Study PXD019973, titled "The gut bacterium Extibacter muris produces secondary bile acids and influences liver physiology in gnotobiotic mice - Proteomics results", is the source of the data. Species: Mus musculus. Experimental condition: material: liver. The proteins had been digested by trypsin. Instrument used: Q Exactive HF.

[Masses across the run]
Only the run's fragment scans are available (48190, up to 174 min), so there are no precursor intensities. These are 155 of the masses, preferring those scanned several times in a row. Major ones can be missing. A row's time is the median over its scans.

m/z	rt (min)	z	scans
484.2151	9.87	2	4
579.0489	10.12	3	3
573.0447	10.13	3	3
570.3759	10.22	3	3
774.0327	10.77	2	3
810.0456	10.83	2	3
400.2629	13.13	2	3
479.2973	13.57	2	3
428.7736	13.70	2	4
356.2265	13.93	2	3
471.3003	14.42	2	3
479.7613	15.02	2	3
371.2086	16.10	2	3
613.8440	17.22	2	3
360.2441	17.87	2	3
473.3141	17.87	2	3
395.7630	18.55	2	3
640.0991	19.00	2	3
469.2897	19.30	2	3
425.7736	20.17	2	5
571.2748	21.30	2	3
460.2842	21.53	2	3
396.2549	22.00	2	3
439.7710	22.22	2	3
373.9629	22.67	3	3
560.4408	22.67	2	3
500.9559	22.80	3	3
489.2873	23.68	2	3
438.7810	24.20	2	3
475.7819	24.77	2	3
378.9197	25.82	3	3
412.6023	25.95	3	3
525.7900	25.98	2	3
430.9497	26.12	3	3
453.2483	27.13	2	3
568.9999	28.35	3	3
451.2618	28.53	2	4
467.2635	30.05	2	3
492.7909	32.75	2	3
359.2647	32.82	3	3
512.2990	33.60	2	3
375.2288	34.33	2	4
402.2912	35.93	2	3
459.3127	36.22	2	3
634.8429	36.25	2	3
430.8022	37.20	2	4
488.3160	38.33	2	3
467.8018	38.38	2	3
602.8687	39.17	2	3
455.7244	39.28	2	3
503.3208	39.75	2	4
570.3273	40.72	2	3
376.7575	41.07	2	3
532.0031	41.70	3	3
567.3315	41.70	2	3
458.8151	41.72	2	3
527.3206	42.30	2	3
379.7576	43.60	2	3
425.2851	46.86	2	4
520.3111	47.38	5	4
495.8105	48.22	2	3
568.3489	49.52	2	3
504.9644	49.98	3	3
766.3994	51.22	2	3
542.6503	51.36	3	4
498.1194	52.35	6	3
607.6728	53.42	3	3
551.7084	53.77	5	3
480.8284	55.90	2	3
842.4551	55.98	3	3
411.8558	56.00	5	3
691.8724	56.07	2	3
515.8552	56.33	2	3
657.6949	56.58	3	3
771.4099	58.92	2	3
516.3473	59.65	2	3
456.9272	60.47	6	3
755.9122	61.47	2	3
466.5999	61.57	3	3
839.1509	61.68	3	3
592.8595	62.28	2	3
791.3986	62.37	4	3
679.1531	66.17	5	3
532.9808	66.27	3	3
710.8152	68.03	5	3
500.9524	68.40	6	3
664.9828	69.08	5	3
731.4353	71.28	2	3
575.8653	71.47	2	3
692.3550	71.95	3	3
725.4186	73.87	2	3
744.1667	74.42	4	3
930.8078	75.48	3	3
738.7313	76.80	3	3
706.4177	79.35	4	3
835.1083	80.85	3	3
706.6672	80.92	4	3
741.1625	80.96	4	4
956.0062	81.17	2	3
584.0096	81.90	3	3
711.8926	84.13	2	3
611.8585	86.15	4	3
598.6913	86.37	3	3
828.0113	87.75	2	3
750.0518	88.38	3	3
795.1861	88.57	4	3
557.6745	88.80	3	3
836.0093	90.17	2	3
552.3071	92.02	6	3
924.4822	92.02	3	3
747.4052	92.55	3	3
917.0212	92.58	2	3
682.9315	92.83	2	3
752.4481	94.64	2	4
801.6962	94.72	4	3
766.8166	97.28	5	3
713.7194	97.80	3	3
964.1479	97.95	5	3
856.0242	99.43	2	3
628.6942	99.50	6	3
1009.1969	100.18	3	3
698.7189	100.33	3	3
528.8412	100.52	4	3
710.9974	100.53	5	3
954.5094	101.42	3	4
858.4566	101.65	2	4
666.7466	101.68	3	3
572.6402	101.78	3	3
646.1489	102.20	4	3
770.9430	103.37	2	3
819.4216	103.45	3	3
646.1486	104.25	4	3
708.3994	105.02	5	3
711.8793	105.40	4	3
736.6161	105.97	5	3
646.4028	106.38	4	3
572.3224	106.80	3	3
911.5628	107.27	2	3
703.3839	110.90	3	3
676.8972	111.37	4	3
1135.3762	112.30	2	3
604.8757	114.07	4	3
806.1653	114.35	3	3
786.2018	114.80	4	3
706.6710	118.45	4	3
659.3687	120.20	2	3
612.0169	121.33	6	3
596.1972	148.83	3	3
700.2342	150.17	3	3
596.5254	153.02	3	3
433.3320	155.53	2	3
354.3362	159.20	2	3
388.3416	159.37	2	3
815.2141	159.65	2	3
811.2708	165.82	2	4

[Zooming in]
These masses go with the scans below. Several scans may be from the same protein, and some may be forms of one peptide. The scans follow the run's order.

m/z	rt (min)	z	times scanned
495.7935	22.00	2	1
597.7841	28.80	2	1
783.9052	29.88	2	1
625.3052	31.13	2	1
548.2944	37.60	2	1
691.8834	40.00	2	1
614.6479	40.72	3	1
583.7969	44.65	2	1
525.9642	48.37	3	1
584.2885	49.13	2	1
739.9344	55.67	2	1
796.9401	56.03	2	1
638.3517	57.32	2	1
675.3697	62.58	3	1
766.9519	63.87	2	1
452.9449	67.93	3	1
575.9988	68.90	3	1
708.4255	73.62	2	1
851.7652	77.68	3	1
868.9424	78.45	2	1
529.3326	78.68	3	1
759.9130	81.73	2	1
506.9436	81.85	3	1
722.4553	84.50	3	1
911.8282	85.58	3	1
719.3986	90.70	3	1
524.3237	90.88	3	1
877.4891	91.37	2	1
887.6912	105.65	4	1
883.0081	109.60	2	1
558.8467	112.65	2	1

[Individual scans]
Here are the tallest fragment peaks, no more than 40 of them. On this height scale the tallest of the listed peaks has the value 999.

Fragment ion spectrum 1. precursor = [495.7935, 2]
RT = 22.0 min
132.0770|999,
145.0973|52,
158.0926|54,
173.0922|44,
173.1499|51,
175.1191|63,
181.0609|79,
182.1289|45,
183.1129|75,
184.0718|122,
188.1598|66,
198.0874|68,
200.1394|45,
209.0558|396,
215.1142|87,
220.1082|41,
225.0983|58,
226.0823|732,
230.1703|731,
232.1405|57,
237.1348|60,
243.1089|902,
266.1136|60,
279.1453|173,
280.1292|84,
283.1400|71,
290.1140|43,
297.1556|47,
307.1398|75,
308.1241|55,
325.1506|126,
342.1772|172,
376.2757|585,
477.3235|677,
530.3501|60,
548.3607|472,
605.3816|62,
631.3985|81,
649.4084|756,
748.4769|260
Top candidate: NQVTATK[+229.1629], 99%
Fragment assignments:
- 145.0973: int TA-CO
- 173.0922: int TA
- 215.1142: a2
- 225.0983: b2-H2O
- 226.0823: b2-NH3
- 230.1703: cleaved tag
- 243.1089: b2
- 325.1506: b3-NH3
- 342.1772: b3
- 376.2757: y1
- 477.3235: y2
- 530.3501: y3-H2O
- 548.3607: y3
- 631.3985: y4-H2O
- 649.4084: y4
- 748.4769: y5

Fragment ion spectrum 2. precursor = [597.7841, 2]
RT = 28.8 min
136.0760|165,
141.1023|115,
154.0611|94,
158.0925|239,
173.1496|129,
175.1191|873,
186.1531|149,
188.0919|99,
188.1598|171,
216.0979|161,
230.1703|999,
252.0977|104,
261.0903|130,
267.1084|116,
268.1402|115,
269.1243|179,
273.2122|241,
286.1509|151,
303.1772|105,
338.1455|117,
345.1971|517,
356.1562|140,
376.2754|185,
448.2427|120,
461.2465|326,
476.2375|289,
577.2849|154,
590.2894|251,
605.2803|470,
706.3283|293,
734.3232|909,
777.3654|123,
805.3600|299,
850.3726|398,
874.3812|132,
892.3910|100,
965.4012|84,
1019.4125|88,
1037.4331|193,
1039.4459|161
Top candidate: [+229.1629]-DMEEASQR, 99%
Fragment assignments:
- 158.0925: y1-NH3
- 175.1191: y1
- 216.0979: int SQ
- 230.1703: cleaved tag
- 261.0903: int ME
- 286.1509: y2-NH3
- 303.1772: y2
- 345.1971: b1
- 448.2427: a2
- 461.2465: y4
- 476.2375: b2
- 577.2849: a3
- 590.2894: y5
- 605.2803: b3
- 706.3283: a4
- 734.3232: b4
- 777.3654: a5
- 805.3600: b5
- 850.3726: y7
- 874.3812: b6-H2O
- 892.3910: b6

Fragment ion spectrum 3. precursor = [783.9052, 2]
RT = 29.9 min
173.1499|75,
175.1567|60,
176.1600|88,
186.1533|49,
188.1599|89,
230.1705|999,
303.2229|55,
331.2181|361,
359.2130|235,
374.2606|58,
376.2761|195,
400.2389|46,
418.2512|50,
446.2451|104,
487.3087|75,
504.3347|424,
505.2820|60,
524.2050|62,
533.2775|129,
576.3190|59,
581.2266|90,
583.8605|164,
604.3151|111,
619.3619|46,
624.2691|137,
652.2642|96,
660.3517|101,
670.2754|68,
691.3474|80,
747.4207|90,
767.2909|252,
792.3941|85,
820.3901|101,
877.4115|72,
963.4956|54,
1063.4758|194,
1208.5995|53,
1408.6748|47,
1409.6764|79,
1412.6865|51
Top candidate: [+229.1629]-ESSASEGADQK[+229.1629], 99%
Fragment assignments:
- 230.1705: cleaved tag
- 331.2181: a1
- 359.2130: b1
- 376.2761: y1
- 418.2512: a2
- 446.2451: b2
- 487.3087: y2-NH3
- 504.3347: y2
- 505.2820: a3
- 533.2775: b3
- 576.3190: a4
- 604.3151: b4
- 619.3619: y3
- 691.3474: b5
- 747.4207: y5
- 792.3941: a6
- 820.3901: b6
- 877.4115: b7
- 963.4956: y7
- 1063.4758: b9
- 1208.5995: y10

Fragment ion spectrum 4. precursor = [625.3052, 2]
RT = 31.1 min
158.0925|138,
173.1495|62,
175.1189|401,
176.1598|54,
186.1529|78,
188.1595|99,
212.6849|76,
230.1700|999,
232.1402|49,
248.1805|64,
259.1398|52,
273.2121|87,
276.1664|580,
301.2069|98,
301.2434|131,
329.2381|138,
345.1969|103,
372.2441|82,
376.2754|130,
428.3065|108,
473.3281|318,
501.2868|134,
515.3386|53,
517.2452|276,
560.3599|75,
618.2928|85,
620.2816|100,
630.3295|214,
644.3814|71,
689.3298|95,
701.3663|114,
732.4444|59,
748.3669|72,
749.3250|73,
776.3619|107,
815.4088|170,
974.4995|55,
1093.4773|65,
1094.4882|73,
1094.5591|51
Top candidate: [+229.1629]-AAEEANMER, 99%
Fragment assignments:
- 158.0925: y1-NH3
- 175.1189: y1
- 230.1700: cleaved tag
- 273.2121: a1
- 301.2069: b1
- 372.2441: b2
- 501.2868: b3
- 620.2816: y5
- 630.3295: b4
- 701.3663: b5
- 749.3250: y6
- 815.4088: b6

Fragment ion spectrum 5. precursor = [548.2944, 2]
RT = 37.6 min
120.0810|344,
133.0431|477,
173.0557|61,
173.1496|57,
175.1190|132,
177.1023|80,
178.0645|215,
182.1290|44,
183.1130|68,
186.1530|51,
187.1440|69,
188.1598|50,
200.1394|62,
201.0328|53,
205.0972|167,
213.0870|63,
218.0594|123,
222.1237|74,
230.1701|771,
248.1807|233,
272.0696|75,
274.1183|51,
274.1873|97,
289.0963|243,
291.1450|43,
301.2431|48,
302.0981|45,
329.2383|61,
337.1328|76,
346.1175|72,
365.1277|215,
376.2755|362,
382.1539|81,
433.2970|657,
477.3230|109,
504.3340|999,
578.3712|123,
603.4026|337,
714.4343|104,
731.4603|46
Top candidate: FGC[+57.0215]QVAGK[+229.1629], 99%
Fragment assignments:
- 120.0810: immonium F
- 133.0431: immonium C(cam)
- 177.1023: a2
- 205.0972: b2
- 218.0594: int GC[+57.0215]
- 230.1701: cleaved tag
- 289.0963: int C[+57.0215]Q
- 337.1328: a3
- 346.1175: int GC[+57.0215]Q
- 365.1277: b3
- 376.2755: y1
- 433.2970: y2
- 504.3340: y3
- 603.4026: y4
- 714.4343: y5-NH3
- 731.4603: y5

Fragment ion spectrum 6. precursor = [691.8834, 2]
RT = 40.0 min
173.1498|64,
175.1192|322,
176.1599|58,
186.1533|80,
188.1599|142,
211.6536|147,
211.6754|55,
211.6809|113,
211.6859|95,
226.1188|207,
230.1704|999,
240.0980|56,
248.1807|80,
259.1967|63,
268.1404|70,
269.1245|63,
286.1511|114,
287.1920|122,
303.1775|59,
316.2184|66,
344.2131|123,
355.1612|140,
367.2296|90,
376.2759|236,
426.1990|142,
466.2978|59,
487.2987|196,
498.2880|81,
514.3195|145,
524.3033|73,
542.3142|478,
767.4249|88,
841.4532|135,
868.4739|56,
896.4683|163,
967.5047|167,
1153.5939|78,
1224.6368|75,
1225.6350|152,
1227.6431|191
Top candidate: [+229.1629]-GGPTPQEAIQR, 99%
Fragment assignments:
- 175.1192: y1
- 230.1704: cleaved tag
- 259.1967: a1
- 286.1511: y2-NH3
- 287.1920: b1
- 303.1775: y2
- 316.2184: a2
- 344.2131: b2
- 355.1612: int PQE
- 426.1990: int PQEA
- 487.2987: y4
- 514.3195: a4
- 524.3033: b4-H2O
- 542.3142: b4
- 767.4249: b6
- 841.4532: y7
- 868.4739: a7
- 896.4683: b7
- 967.5047: b8

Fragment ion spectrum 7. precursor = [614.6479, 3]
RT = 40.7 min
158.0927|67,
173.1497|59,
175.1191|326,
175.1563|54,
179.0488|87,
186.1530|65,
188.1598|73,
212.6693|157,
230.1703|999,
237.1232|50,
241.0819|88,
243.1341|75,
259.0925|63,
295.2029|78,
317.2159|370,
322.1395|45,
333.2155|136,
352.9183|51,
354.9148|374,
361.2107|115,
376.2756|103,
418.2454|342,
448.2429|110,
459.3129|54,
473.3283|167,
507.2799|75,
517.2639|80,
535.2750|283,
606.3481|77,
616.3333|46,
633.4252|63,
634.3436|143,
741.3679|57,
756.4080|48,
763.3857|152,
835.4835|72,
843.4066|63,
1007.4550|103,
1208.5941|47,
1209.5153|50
Top candidate: [+229.1629]-MSSVEEDSDTK[+229.1629]R, 99%
Fragment assignments:
- 158.0927: y1-NH3
- 175.1191: y1
- 230.1703: cleaved tag
- 241.0819: int EE-H2O
- 259.0925: int EE
- 317.2159: y3(2+)
- 333.2155: a1
- 361.2107: b1
- 418.2454: y5(2+)
- 448.2429: b2
- 459.3129: int TK[+229.1629]
- 507.2799: a3
- 517.2639: b3-H2O
- 535.2750: b3
- 606.3481: a4
- 616.3333: b4-H2O
- 633.4252: y3
- 634.3436: b4
- 741.3679: y11(2+)
- 763.3857: b5
- 835.4835: y5
- 1007.4550: b7
- 1208.5941: y8
- 1209.5153: b9

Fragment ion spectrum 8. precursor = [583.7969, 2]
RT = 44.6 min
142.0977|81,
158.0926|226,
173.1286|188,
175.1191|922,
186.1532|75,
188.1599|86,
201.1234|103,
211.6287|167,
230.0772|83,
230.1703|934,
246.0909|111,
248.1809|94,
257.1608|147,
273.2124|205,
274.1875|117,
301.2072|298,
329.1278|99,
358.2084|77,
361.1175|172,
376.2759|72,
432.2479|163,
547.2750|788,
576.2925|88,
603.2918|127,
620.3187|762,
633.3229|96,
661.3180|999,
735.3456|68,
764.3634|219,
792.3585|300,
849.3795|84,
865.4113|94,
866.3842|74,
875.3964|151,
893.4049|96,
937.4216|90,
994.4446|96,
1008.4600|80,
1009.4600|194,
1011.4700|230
Top candidate: [+229.1629]-AMDNMTVR, 99%
Fragment assignments:
- 158.0926: y1-NH3
- 173.1286: int TV-CO
- 175.1191: y1
- 201.1234: int TV
- 230.0772: int DN
- 230.1703: cleaved tag
- 246.0909: int NM
- 257.1608: y2-NH3
- 273.2124: a1
- 274.1875: y2
- 301.2072: b1
- 358.2084: y3-NH3
- 361.1175: int MDN
- 432.2479: b2
- 547.2750: b3
- 603.2918: y5-NH3
- 620.3187: y5
- 633.3229: a4
- 661.3180: b4
- 735.3456: y6
- 764.3634: a5
- 792.3585: b5
- 865.4113: a6
- 866.3842: y7
- 875.3964: b6-H2O
- 893.4049: b6

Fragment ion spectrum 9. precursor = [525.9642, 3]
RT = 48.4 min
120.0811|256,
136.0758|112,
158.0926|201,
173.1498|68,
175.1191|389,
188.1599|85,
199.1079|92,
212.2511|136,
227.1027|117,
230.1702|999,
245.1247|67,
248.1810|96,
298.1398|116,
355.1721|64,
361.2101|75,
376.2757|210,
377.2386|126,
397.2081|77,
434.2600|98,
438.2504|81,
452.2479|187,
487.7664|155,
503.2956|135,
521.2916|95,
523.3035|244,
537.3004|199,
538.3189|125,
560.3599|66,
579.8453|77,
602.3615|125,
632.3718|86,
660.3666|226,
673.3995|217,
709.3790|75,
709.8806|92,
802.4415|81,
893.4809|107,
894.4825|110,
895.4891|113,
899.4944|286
Top candidate: [+229.1629]-FGSRPEAVIQSR, 99%
Fragment assignments:
- 120.0811: immonium F
- 158.0926: y1-NH3
- 175.1191: y1
- 199.1079: int PE-CO
- 227.1027: int PE
- 230.1702: cleaved tag
- 245.1247: y2-NH3
- 298.1398: int PEA
- 377.2386: b1
- 397.2081: int PEAV
- 434.2600: b2
- 452.2479: b6(2+)
- 487.7664: b7(2+)
- 503.2956: y4
- 521.2916: b3
- 537.3004: b8(2+)
- 602.3615: y5
- 660.3666: b4-NH3
- 673.3995: y6
- 802.4415: y7
- 899.4944: y8

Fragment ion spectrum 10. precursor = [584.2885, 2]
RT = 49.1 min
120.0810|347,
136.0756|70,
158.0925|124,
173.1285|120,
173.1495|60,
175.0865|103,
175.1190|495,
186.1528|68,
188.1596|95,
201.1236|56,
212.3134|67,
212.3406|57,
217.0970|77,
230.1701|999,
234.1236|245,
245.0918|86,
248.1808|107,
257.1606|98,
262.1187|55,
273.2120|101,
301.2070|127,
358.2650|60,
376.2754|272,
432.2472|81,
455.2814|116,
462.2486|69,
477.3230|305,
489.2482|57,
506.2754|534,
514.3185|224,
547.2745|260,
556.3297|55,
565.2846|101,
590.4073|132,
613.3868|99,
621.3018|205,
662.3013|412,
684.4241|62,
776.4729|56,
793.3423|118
Against scan 8, the neutral mass is about 0.98 Da heavier. Shared peaks include that scan's b1, b2, b3 and y1. Shifted by that mass: that scan's b4 to 662.3013, b5 to 793.3423, y5 to 621.3018.
Top candidate: [+229.1629]-AMDN[+0.9840]MTVR, 99%
Fragment assignments:
- 158.0925: y1-NH3
- 175.1190: y1
- 230.1701: cleaved tag
- 257.1606: y2-NH3
- 273.2120: a1
- 301.2070: b1
- 432.2472: b2
- 489.2482: y4-NH3
- 506.2754: y4
- 547.2745: b3
- 621.3018: y5
- 662.3013: b4
- 793.3423: b5

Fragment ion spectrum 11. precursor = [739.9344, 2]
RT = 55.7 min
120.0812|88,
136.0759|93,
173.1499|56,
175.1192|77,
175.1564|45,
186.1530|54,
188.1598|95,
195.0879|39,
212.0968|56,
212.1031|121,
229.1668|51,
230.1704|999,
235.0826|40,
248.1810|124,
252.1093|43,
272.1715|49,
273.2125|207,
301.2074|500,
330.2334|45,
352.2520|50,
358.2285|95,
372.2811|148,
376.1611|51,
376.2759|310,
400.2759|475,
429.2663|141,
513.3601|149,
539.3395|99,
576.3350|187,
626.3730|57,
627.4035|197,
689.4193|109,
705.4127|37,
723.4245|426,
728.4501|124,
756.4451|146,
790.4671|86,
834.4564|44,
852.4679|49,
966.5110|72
Top candidate: [+229.1629]-AVINEPSYK[+229.1629], 99%
Fragment assignments:
- 136.0759: immonium Y
- 230.1704: cleaved tag
- 273.2125: a1
- 301.2074: b1
- 372.2811: a2
- 376.2759: y1
- 400.2759: b2
- 513.3601: b3
- 539.3395: y2
- 626.3730: y3
- 627.4035: b4
- 705.4127: y4-H2O
- 723.4245: y4
- 728.4501: a5
- 756.4451: b5
- 834.4564: y5-H2O
- 852.4679: y5
- 966.5110: y6

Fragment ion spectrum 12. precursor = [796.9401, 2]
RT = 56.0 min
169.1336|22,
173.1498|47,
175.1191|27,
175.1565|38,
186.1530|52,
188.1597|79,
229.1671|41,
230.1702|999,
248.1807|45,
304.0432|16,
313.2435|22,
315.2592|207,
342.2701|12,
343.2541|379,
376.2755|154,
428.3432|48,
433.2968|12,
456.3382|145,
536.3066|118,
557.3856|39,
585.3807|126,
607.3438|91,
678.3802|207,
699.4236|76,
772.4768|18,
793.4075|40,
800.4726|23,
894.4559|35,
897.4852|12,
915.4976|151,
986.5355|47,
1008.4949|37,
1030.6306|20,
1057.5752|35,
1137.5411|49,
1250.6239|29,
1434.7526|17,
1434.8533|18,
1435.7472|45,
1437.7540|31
Top candidate: [+229.1629]-LIENTDAAC[+57.0215]K[+229.1629], 99%
Fragment assignments:
- 230.1702: cleaved tag
- 315.2592: a1
- 343.2541: b1
- 376.2755: y1
- 428.3432: a2
- 456.3382: b2
- 536.3066: y2
- 557.3856: a3
- 585.3807: b3
- 607.3438: y3
- 678.3802: y4
- 699.4236: b4
- 772.4768: a5
- 793.4075: y5
- 800.4726: b5
- 894.4559: y6
- 897.4852: b6-H2O
- 915.4976: b6
- 986.5355: b7
- 1008.4949: y7
- 1057.5752: b8
- 1137.5411: y8
- 1250.6239: y9

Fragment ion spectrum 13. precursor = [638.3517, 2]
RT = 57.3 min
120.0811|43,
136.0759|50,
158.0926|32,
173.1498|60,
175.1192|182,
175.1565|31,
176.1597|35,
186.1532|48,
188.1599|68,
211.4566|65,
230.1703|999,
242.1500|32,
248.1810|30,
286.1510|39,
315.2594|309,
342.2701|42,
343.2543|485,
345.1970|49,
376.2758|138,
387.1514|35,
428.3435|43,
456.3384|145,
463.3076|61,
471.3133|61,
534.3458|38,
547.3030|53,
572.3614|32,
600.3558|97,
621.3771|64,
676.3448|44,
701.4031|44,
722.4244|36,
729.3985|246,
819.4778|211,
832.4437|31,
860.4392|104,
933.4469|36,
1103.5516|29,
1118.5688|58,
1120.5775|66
Top candidate: [+229.1629]-LQEEMLQR, 99%
Fragment assignments:
- 158.0926: y1-NH3
- 175.1192: y1
- 230.1703: cleaved tag
- 242.1500: int LQ
- 286.1510: y2-NH3
- 315.2594: a1
- 343.2543: b1
- 387.1514: int QEE
- 471.3133: b2
- 547.3030: y4
- 572.3614: a3
- 600.3558: b3
- 676.3448: y5
- 701.4031: a4
- 729.3985: b4
- 832.4437: a5
- 860.4392: b5
- 933.4469: y7
Apparently also in the isolation window: [+229.1629]-IIPTSASK[+229.1629] [z=2] - y1 376.2758, b2 456.3384, y2 463.3076, y3 534.3458, y4 621.3771, y5 722.4244, y6 819.4778

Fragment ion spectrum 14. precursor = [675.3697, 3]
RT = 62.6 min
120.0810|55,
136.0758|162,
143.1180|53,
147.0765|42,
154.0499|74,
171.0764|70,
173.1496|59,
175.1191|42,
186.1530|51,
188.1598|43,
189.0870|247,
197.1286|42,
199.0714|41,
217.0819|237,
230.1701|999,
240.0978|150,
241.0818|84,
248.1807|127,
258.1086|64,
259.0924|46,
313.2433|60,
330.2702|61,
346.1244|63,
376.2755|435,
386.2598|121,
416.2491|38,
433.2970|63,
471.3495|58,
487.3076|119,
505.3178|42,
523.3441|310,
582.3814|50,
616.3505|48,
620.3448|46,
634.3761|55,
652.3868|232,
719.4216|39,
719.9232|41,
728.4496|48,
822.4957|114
Top candidate: SEEQLK[+229.1629]EEGIEFK[+229.1629], 99%
Fragment assignments:
- 120.0810: immonium F
- 189.0870: a2
- 199.0714: b2-H2O
- 217.0819: b2
- 230.1701: cleaved tag
- 346.1244: b3
- 376.2755: y1
- 523.3441: y2
- 616.3505: int K[+229.1629]EE
- 634.3761: y3-H2O
- 652.3868: y3
- 719.4216: y8(2+)
- 719.9232: y8(2+) iso1
- 728.4496: int EQLK[+229.1629]
- 822.4957: y5

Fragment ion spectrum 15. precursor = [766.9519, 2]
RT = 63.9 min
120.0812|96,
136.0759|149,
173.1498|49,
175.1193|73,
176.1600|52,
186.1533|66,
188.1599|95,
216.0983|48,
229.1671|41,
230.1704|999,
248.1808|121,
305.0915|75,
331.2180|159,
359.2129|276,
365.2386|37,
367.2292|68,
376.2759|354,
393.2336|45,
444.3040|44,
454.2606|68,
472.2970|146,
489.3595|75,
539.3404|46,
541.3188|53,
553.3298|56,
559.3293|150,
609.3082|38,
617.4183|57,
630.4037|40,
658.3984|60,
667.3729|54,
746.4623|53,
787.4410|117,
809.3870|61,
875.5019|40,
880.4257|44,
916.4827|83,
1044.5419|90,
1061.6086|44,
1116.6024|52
Top candidate: [+229.1629]-ELSVEEQIK[+229.1629], 99%
Fragment assignments:
- 230.1704: cleaved tag
- 331.2180: a1
- 359.2129: b1
- 376.2759: y1
- 444.3040: a2
- 472.2970: b2
- 489.3595: y2
- 541.3188: b3-H2O
- 559.3293: b3
- 617.4183: y3
- 630.4037: a4
- 658.3984: b4
- 746.4623: y4
- 787.4410: b5
- 875.5019: y5
- 916.4827: b6
- 1044.5419: b7
- 1061.6086: y7

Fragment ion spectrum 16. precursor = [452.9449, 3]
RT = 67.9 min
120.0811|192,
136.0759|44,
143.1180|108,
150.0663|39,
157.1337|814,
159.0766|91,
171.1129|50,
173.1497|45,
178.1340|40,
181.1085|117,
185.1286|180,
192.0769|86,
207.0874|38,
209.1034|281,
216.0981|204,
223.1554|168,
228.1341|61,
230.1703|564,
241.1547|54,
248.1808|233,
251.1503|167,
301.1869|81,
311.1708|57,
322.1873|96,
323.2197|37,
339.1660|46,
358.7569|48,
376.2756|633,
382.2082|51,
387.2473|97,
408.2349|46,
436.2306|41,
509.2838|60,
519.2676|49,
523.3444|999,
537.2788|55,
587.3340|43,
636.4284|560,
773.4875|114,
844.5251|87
Top candidate: ALTGGIAHLFK[+229.1629], 99%
Fragment assignments:
- 120.0811: immonium F
- 143.1180: int GI-CO
- 157.1337: a2
- 159.0766: int TG
- 171.1129: int GI
- 181.1085: int AH-CO
- 185.1286: b2
- 209.1034: int AH
- 216.0981: int TGG
- 223.1554: int HL-CO
- 228.1341: int GGI
- 230.1703: cleaved tag
- 251.1503: int HL
- 322.1873: int IAH
- 376.2756: y1
- 382.2082: b5-H2O
- 387.2473: y4(2+)
- 523.3444: y2
- 636.4284: y3
- 773.4875: y4
- 844.5251: y5

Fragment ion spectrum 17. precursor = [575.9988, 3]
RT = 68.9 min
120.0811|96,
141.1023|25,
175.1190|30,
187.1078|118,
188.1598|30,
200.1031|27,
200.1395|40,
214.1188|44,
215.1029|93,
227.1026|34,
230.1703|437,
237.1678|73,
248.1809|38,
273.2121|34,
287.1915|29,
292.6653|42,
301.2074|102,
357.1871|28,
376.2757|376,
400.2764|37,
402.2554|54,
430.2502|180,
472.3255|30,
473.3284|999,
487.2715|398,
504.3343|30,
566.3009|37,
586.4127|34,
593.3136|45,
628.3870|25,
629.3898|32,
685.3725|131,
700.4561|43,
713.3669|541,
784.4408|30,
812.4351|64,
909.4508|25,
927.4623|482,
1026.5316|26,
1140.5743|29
Top candidate: [+229.1629]-AEGPEVDVNLPK[+229.1629], 99%
Fragment assignments:
- 187.1078: int VD-CO
- 214.1188: int VN
- 215.1029: int VD
- 227.1026: int PE
- 230.1703: cleaved tag
- 237.1678: y2(2+)
- 273.2121: a1
- 301.2074: b1
- 376.2757: y1
- 402.2554: a2
- 430.2502: b2
- 473.3284: y2
- 487.2715: b3
- 586.4127: y3
- 685.3725: a5
- 700.4561: y4
- 713.3669: b5
- 784.4408: a6
- 812.4351: b6
- 909.4508: b7-H2O
- 927.4623: b7
- 1026.5316: b8
- 1140.5743: b9

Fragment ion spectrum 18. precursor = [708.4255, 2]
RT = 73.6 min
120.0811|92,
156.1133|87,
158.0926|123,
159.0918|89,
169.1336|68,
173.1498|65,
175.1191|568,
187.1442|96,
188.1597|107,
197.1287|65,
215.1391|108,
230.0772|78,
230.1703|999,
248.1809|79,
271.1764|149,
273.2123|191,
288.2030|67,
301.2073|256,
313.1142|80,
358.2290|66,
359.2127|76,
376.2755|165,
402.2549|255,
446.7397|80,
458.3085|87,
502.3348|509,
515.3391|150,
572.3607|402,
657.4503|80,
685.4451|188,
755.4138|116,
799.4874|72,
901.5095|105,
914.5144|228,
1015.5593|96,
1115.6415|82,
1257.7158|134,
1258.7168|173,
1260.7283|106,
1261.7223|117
Top candidate: [+229.1629]-ATLGINDTLIR, 99%
Fragment assignments:
- 158.0926: y1-NH3
- 175.1191: y1
- 187.1442: int TL-CO
- 197.1287: int TL-H2O
- 215.1391: int TL
- 230.0772: int ND
- 230.1703: cleaved tag
- 271.1764: y2-NH3
- 273.2123: a1
- 288.2030: y2
- 301.2073: b1
- 402.2549: b2
- 502.3348: y4
- 515.3391: b3
- 572.3607: b4
- 657.4503: a5
- 685.4451: b5
- 799.4874: b6
- 901.5095: y8
- 914.5144: b7
- 1015.5593: b8
- 1115.6415: y10

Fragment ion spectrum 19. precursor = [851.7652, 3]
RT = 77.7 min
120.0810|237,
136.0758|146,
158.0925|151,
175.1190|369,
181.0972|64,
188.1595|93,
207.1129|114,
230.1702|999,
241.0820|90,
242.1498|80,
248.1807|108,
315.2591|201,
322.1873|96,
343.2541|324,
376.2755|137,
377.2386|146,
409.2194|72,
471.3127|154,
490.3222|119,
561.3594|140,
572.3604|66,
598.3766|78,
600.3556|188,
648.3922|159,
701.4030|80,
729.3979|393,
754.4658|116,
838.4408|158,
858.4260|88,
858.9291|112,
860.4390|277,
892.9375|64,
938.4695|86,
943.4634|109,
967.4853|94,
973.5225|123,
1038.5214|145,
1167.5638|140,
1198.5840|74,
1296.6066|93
Against scan 13, this peptide measures about 1277.58 Da heavier. Recurring here: that scan's b1, b2, b3, b4, b5 and y1.
Top candidate: [+229.1629]-LQEEMLQREEAESTLQSFR, 99%
Fragment assignments:
- 120.0810: immonium F
- 158.0925: y1-NH3
- 175.1190: y1
- 230.1702: cleaved tag
- 242.1498: int LQ
- 315.2591: a1
- 322.1873: y2
- 343.2541: b1
- 409.2194: y3
- 471.3127: b2
- 572.3604: a3
- 600.3556: b3
- 701.4030: a4
- 729.3979: b4
- 838.4408: y7
- 858.4260: b12(2+)
- 858.9291: b12(2+) iso1
- 860.4390: b5
- 892.9375: b13-H2O(2+)
- 943.4634: b14-H2O(2+)
- 967.4853: y8
- 973.5225: b6
- 1038.5214: y9
- 1167.5638: y10
- 1296.6066: y11

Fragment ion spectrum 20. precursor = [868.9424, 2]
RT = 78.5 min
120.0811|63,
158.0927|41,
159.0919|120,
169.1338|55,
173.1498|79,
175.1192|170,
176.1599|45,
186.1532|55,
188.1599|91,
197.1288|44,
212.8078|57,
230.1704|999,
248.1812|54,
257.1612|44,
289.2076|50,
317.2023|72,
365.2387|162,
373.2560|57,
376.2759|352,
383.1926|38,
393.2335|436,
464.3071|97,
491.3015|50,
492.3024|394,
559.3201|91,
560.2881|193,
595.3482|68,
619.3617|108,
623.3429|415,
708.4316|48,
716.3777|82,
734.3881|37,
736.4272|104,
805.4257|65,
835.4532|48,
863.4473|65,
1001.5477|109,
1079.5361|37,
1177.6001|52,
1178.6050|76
Top candidate: [+229.1629]-SQDVGFWEGEVVR, 99%
Fragment assignments:
- 120.0811: immonium F
- 158.0927: y1-NH3
- 159.0919: immonium W
- 175.1192: y1
- 230.1704: cleaved tag
- 257.1612: y2-NH3
- 289.2076: a1
- 317.2023: b1
- 373.2560: y3
- 559.3201: y5
- 560.2881: b3
- 716.3777: b5
- 835.4532: a6
- 863.4473: b6
- 1177.6001: y10
- 1178.6050: y10 iso1

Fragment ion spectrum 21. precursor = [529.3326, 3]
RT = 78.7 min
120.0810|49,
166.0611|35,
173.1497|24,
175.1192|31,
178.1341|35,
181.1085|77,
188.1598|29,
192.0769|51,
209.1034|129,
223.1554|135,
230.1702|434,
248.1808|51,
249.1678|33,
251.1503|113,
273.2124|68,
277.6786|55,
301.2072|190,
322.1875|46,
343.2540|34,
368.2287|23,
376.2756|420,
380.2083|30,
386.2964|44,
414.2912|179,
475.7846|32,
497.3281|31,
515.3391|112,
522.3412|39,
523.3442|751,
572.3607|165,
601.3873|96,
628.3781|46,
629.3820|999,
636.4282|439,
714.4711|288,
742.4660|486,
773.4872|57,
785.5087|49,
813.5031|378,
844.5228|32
Against scan 16, the neutral mass is about 229.16 Da heavier. The peaks in common include scan 16's y1, y2, y3, y4 and y5. Shifted by that mass: scan 16's b2 to 414.2912.
Top candidate: [+229.1629]-ALTGGIAHLFK[+229.1629], 99%
Fragment assignments:
- 120.0810: immonium F
- 181.1085: int AH-CO
- 209.1034: int AH
- 223.1554: int HL-CO
- 230.1702: cleaved tag
- 251.1503: int HL
- 273.2124: a1
- 301.2072: b1
- 322.1875: int IAH
- 376.2756: y1
- 386.2964: a2
- 414.2912: b2
- 475.7846: b8(2+)
- 497.3281: b3-H2O
- 515.3391: b3
- 523.3442: y2
- 572.3607: b4
- 601.3873: a5
- 629.3820: b5
- 636.4282: y3
- 714.4711: a6
- 742.4660: b6
- 773.4872: y4
- 785.5087: a7
- 813.5031: b7
- 844.5228: y5

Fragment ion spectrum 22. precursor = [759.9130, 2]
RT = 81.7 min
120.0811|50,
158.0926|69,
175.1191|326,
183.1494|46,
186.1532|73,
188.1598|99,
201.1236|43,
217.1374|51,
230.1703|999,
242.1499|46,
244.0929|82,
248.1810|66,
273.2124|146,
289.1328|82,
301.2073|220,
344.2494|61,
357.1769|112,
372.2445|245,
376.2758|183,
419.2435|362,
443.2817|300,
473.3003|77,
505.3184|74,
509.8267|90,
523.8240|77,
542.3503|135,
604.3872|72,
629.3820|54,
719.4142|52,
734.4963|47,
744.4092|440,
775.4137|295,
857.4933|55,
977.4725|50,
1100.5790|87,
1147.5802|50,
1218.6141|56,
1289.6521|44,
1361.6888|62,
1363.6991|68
Top candidate: [+229.1629]-AAAVSDIQDLMR, 99%
Fragment assignments:
- 158.0926: y1-NH3
- 175.1191: y1
- 230.1703: cleaved tag
- 242.1499: int IQ
- 244.0929: int QD
- 273.2124: a1
- 289.1328: y2-NH3
- 301.2073: b1
- 344.2494: a2
- 357.1769: int DIQ
- 372.2445: b2
- 419.2435: y3
- 443.2817: b3
- 542.3503: b4
- 629.3820: b5
- 744.4092: b6
- 775.4137: y6
- 857.4933: b7
- 977.4725: y8
- 1100.5790: b9
- 1147.5802: y10
- 1218.6141: y11

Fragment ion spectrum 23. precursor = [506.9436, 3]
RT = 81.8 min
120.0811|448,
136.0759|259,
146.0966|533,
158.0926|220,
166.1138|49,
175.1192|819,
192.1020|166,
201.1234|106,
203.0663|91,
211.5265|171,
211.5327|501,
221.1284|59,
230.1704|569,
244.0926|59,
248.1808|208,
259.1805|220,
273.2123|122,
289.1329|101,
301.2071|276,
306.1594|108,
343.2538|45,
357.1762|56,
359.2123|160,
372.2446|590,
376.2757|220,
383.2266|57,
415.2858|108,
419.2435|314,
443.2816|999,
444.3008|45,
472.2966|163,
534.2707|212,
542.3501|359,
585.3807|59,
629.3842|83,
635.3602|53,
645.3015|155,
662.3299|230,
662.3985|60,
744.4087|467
Same neutral mass as scan 22, at another charge and at about the same time. Shared peaks include that scan's b1, b2, b3, b4, b5, b6, y1 and y3.
Top candidate: [+229.1629]-AAAVSDIQDLMR, 99%
Fragment assignments:
- 158.0926: y1-NH3
- 175.1192: y1
- 203.0663: int SD
- 230.1704: cleaved tag
- 244.0926: int QD
- 273.2123: a1
- 289.1329: y2-NH3
- 301.2071: b1
- 306.1594: y2
- 357.1762: int DIQ
- 372.2446: b2
- 415.2858: a3
- 419.2435: y3
- 443.2816: b3
- 534.2707: y4
- 542.3501: b4
- 629.3842: b5
- 645.3015: y5-NH3
- 662.3299: y5
- 744.4087: b6

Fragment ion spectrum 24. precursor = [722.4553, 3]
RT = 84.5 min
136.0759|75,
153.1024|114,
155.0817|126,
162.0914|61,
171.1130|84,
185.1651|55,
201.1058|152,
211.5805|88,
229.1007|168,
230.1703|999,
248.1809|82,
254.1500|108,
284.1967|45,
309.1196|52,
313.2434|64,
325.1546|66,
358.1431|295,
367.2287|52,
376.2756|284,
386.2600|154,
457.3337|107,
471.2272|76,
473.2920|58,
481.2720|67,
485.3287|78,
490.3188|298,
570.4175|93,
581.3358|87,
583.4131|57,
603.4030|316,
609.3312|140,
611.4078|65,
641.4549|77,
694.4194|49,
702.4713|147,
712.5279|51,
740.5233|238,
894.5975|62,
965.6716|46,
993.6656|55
Top candidate: VAIVK[+229.1629]PGVPMEIVLNK[+229.1629], 99%
Fragment assignments:
- 153.1024: b2-H2O
- 171.1130: b2
- 230.1703: cleaved tag
- 254.1500: int PGV
- 284.1967: b3
- 358.1431: int PME
- 376.2756: y1
- 471.2272: int PMEI
- 473.2920: y2-NH3
- 490.3188: y2
- 570.4175: int IVK[+229.1629]
- 603.4030: y3
- 611.4078: int VK[+229.1629]PG
- 641.4549: int AIVK[+229.1629]
- 702.4713: y4
- 712.5279: a5
- 740.5233: b5
- 894.5975: b7
- 965.6716: a8
- 993.6656: b8

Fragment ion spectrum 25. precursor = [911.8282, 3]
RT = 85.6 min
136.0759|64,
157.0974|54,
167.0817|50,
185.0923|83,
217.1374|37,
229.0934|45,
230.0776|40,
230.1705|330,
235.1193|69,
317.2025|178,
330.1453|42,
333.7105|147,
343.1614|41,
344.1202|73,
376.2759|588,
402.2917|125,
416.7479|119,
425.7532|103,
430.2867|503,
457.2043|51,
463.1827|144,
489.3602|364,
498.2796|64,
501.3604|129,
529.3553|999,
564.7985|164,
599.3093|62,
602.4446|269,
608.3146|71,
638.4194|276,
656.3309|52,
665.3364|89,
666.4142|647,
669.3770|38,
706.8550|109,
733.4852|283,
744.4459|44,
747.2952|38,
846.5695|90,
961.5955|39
Top candidate: not identified

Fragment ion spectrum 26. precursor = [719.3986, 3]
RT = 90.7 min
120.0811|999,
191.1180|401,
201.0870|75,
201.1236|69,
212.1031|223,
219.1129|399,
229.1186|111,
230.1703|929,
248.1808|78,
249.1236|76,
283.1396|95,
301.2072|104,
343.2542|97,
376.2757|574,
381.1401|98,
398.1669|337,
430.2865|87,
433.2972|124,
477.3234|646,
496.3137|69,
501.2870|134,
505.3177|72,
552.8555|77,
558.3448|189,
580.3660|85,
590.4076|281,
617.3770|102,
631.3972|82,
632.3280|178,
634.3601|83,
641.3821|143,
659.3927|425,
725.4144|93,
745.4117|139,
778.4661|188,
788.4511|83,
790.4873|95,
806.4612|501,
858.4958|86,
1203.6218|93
Top candidate: AFVEFLTDEIK[+229.1629]EEK[+229.1629], 99%
Fragment assignments:
- 120.0811: immonium F
- 191.1180: a2
- 219.1129: b2
- 230.1703: cleaved tag
- 376.2757: y1
- 496.3137: y4(2+)
- 505.3177: y2
- 552.8555: y5(2+)
- 617.3770: y6(2+)
- 634.3601: y3
- 725.4144: y8(2+)

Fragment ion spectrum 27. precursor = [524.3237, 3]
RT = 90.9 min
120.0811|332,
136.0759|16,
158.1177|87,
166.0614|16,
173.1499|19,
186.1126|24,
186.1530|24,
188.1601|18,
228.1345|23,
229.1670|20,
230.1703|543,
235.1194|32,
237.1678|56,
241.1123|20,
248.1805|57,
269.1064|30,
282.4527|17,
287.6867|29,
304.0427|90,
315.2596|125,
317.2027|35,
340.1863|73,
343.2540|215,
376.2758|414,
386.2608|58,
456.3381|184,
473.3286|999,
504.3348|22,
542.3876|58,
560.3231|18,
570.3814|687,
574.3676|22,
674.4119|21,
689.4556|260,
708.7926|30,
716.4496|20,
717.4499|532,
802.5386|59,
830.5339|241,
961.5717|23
Top candidate: [+229.1629]-ILNFLMHPK[+229.1629], 99%
Fragment assignments:
- 120.0811: immonium F
- 228.1345: int LN
- 230.1703: cleaved tag
- 235.1194: int HP
- 237.1678: y2(2+)
- 241.1123: int MH-CO
- 269.1064: int MH
- 315.2596: a1
- 343.2540: b1
- 376.2758: y1
- 456.3381: b2
- 473.3286: y2
- 542.3876: a3
- 570.3814: b3
- 689.4556: a4
- 717.4499: b4
- 802.5386: a5
- 830.5339: b5
- 961.5717: b6

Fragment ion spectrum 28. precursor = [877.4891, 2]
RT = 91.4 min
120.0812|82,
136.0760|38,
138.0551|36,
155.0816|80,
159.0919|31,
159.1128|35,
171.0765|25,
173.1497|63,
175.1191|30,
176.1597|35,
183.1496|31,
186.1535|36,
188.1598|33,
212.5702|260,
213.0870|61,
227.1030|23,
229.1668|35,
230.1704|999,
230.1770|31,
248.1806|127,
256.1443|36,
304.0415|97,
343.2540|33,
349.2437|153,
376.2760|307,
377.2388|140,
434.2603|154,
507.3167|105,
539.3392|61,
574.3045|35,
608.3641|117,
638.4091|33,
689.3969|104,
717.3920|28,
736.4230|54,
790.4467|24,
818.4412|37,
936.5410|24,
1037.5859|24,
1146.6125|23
Top candidate: [+229.1629]-FGPWTSLQTMK[+229.1629], 99%
Fragment assignments:
- 120.0812: immonium F
- 159.0919: immonium W
- 230.1704: cleaved tag
- 349.2437: a1
- 376.2760: y1
- 377.2388: b1
- 434.2603: b2
- 507.3167: y2
- 608.3641: y3
- 689.3969: a4
- 717.3920: b4
- 736.4230: y4
- 790.4467: a5
- 818.4412: b5
- 936.5410: y6
- 1037.5859: y7
- 1146.6125: b8

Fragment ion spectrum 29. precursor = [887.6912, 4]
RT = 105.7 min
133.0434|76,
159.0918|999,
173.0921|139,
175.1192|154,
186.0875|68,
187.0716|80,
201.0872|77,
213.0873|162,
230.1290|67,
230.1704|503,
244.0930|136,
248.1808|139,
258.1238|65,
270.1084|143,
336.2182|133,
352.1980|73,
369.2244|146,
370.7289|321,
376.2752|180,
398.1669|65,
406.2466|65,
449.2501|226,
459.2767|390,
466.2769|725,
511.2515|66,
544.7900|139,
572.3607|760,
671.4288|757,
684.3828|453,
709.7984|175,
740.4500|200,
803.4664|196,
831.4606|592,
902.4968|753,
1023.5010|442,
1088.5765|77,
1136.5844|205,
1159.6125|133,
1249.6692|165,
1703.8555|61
Top candidate: [+229.1629]-GATLVC[+57.0215]AWAEEGADALGPDGQLLHSDAFPPPR, 90%
Fragment assignments:
- 133.0434: immonium C(cam)
- 159.0918: immonium W
- 173.0921: int AT
- 175.1192: y1
- 186.0875: int GQ
- 187.0716: int EG
- 201.0872: int AE
- 213.0873: int PD
- 230.1290: int AW-CO
- 230.1704: cleaved tag
- 244.0930: int GAD
- 258.1238: int AW
- 270.1084: int GPD
- 352.1980: y3-NH3
- 369.2244: y3
- 398.1669: int PDGQ
- 449.2501: y4-NH3
- 459.2767: b3
- 466.2769: y4
- 511.2515: int PDGQL
- 572.3607: b4
- 671.4288: b5
- 684.3828: y6
- 803.4664: a6
- 831.4606: b6
- 902.4968: b7
- 1023.5010: y9
- 1088.5765: b8
- 1136.5844: y10
- 1159.6125: b9
- 1249.6692: y11
- 1703.8555: y16

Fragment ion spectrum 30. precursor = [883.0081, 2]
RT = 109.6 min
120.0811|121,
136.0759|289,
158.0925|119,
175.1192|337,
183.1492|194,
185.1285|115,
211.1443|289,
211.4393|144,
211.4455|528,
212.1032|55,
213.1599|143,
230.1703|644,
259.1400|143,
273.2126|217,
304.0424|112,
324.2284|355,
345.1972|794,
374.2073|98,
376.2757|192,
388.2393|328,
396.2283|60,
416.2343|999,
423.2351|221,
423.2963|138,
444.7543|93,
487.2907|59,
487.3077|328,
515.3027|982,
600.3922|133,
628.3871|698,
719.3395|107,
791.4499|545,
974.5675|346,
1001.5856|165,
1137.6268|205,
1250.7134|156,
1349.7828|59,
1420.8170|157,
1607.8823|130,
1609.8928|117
Top candidate: [+229.1629]-DAVIYPILVEFTR, 99%
Fragment assignments:
- 120.0811: immonium F
- 136.0759: immonium Y
- 158.0925: y1-NH3
- 175.1192: y1
- 183.1492: int PI-CO
- 211.1443: int PI
- 213.1599: int VI
- 230.1703: cleaved tag
- 259.1400: y2-NH3
- 324.2284: int PIL
- 345.1972: b1
- 374.2073: y6-NH3(2+)
- 388.2393: a2
- 416.2343: b2
- 423.2351: y3
- 423.2963: int PILV
- 487.2907: int IYPI
- 487.3077: a3
- 515.3027: b3
- 600.3922: a4
- 628.3871: b4
- 791.4499: b5
- 974.5675: y8
- 1001.5856: b7
- 1137.6268: y9
- 1250.7134: y10
- 1349.7828: y11
- 1420.8170: y12

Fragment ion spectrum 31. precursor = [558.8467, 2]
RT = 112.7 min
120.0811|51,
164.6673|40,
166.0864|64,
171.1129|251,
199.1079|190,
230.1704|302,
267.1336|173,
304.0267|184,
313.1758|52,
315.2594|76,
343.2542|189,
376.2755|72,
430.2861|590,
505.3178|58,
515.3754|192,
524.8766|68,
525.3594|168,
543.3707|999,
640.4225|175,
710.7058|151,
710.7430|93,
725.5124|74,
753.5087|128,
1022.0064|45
Top candidate: [+229.1629]-ISLPLPTF, 99%
Fragment assignments:
- 120.0811: immonium F
- 166.0864: y1
- 171.1129: int PT-CO
- 199.1079: int PT
- 230.1704: cleaved tag
- 267.1336: y2
- 315.2594: a1
- 343.2542: b1
- 430.2861: b2
- 515.3754: a3
- 525.3594: b3-H2O
- 543.3707: b3
- 640.4225: b4
- 725.5124: a5
- 753.5087: b5

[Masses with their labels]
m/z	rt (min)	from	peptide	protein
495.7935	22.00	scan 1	NQVTATK[+229.1629]	Dld
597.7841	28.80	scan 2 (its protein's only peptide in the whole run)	[+229.1629]-DMEEASQR	Cdkn1b (rests on one peptide)
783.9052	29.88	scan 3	[+229.1629]-ESSASEGADQK[+229.1629]	Safb (or a close relative)
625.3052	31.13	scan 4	[+229.1629]-AAEEANMER	Lima1
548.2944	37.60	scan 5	FGC[+57.0215]QVAGK[+229.1629]	Khk
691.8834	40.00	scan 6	[+229.1629]-GGPTPQEAIQR	Chmp4b
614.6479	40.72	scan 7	[+229.1629]-MSSVEEDSDTK[+229.1629]R	Safb
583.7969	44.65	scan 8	[+229.1629]-AMDNMTVR	Fdx1
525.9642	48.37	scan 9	[+229.1629]-FGSRPEAVIQSR	Lima1
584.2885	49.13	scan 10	[+229.1629]-AMDN[+0.9840]MTVR	Fdx1
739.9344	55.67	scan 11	[+229.1629]-AVINEPSYK[+229.1629]	Ugt2a3
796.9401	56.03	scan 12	[+229.1629]-LIENTDAAC[+57.0215]K[+229.1629]	Gstk1
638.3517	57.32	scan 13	[+229.1629]-LQEEMLQR	Vim
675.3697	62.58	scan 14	SEEQLK[+229.1629]EEGIEFK[+229.1629]	Dld
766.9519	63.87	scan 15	[+229.1629]-ELSVEEQIK[+229.1629]	Lima1
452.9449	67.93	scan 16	ALTGGIAHLFK[+229.1629]	Dld
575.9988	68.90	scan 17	[+229.1629]-AEGPEVDVNLPK[+229.1629]	Ahnak
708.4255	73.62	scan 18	[+229.1629]-ATLGINDTLIR	Cth
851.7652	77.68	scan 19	[+229.1629]-LQEEMLQREEAESTLQSFR	Vim
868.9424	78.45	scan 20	[+229.1629]-SQDVGFWEGEVVR	Lima1
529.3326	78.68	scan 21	[+229.1629]-ALTGGIAHLFK[+229.1629]	Dld
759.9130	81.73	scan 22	[+229.1629]-AAAVSDIQDLMR	Psmd9
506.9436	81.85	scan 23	[+229.1629]-AAAVSDIQDLMR	Psmd9
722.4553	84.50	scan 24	VAIVK[+229.1629]PGVPMEIVLNK[+229.1629]	Hyou1
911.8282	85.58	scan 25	unassigned	-
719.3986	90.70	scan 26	AFVEFLTDEIK[+229.1629]EEK[+229.1629]	C1qbp
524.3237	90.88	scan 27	[+229.1629]-ILNFLMHPK[+229.1629]	Dek
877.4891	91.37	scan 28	[+229.1629]-FGPWTSLQTMK[+229.1629]	Bhmt2
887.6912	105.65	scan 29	[+229.1629]-GATLVC[+57.0215]AWAEEGADALGPDGQLLHSDAFPPPR	Khk
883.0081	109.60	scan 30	[+229.1629]-DAVIYPILVEFTR	Hyou1
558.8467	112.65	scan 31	[+229.1629]-ISLPLPTF	Vim

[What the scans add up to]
- Scans 1, 14, 16 and 21: 3 peptides of Dihydrolipoyl dehydrogenase, mitochondrial (Dld, O08749). These scans cover residues 133-143, 160-166 and 405-417 of its 509 residues.
- Scans 3 and 7: 2 peptides of Scaffold attachment factor B1 (Safb, D3YXK2). These scans cover residues 393-415 of its 937 residues. 1 of the peptides could also come from a close relative.
- Scans 4, 9, 15 and 20: 4 peptides of LIM domain and actin-binding protein 1 (Lima1, Q9ERG0). These scans cover residues 44-52, 130-141 and 720-741 of its 753 residues.
- Scans 5 and 29: 2 peptides of Ketohexokinase (Khk, P97328). These scans cover residues 218-249 and 280-287 of its 298 residues.
- Scans 13, 19 and 31: 3 peptides of Vimentin (Vim, P20152). These scans cover residues 189-207 and 411-418 of its 466 residues.
- Scans 24 and 30: 2 peptides of Hypoxia up-regulated protein 1 (Hyou1, Q9JKR6). These scans cover residues 47-62 and 439-451 of its 999 residues.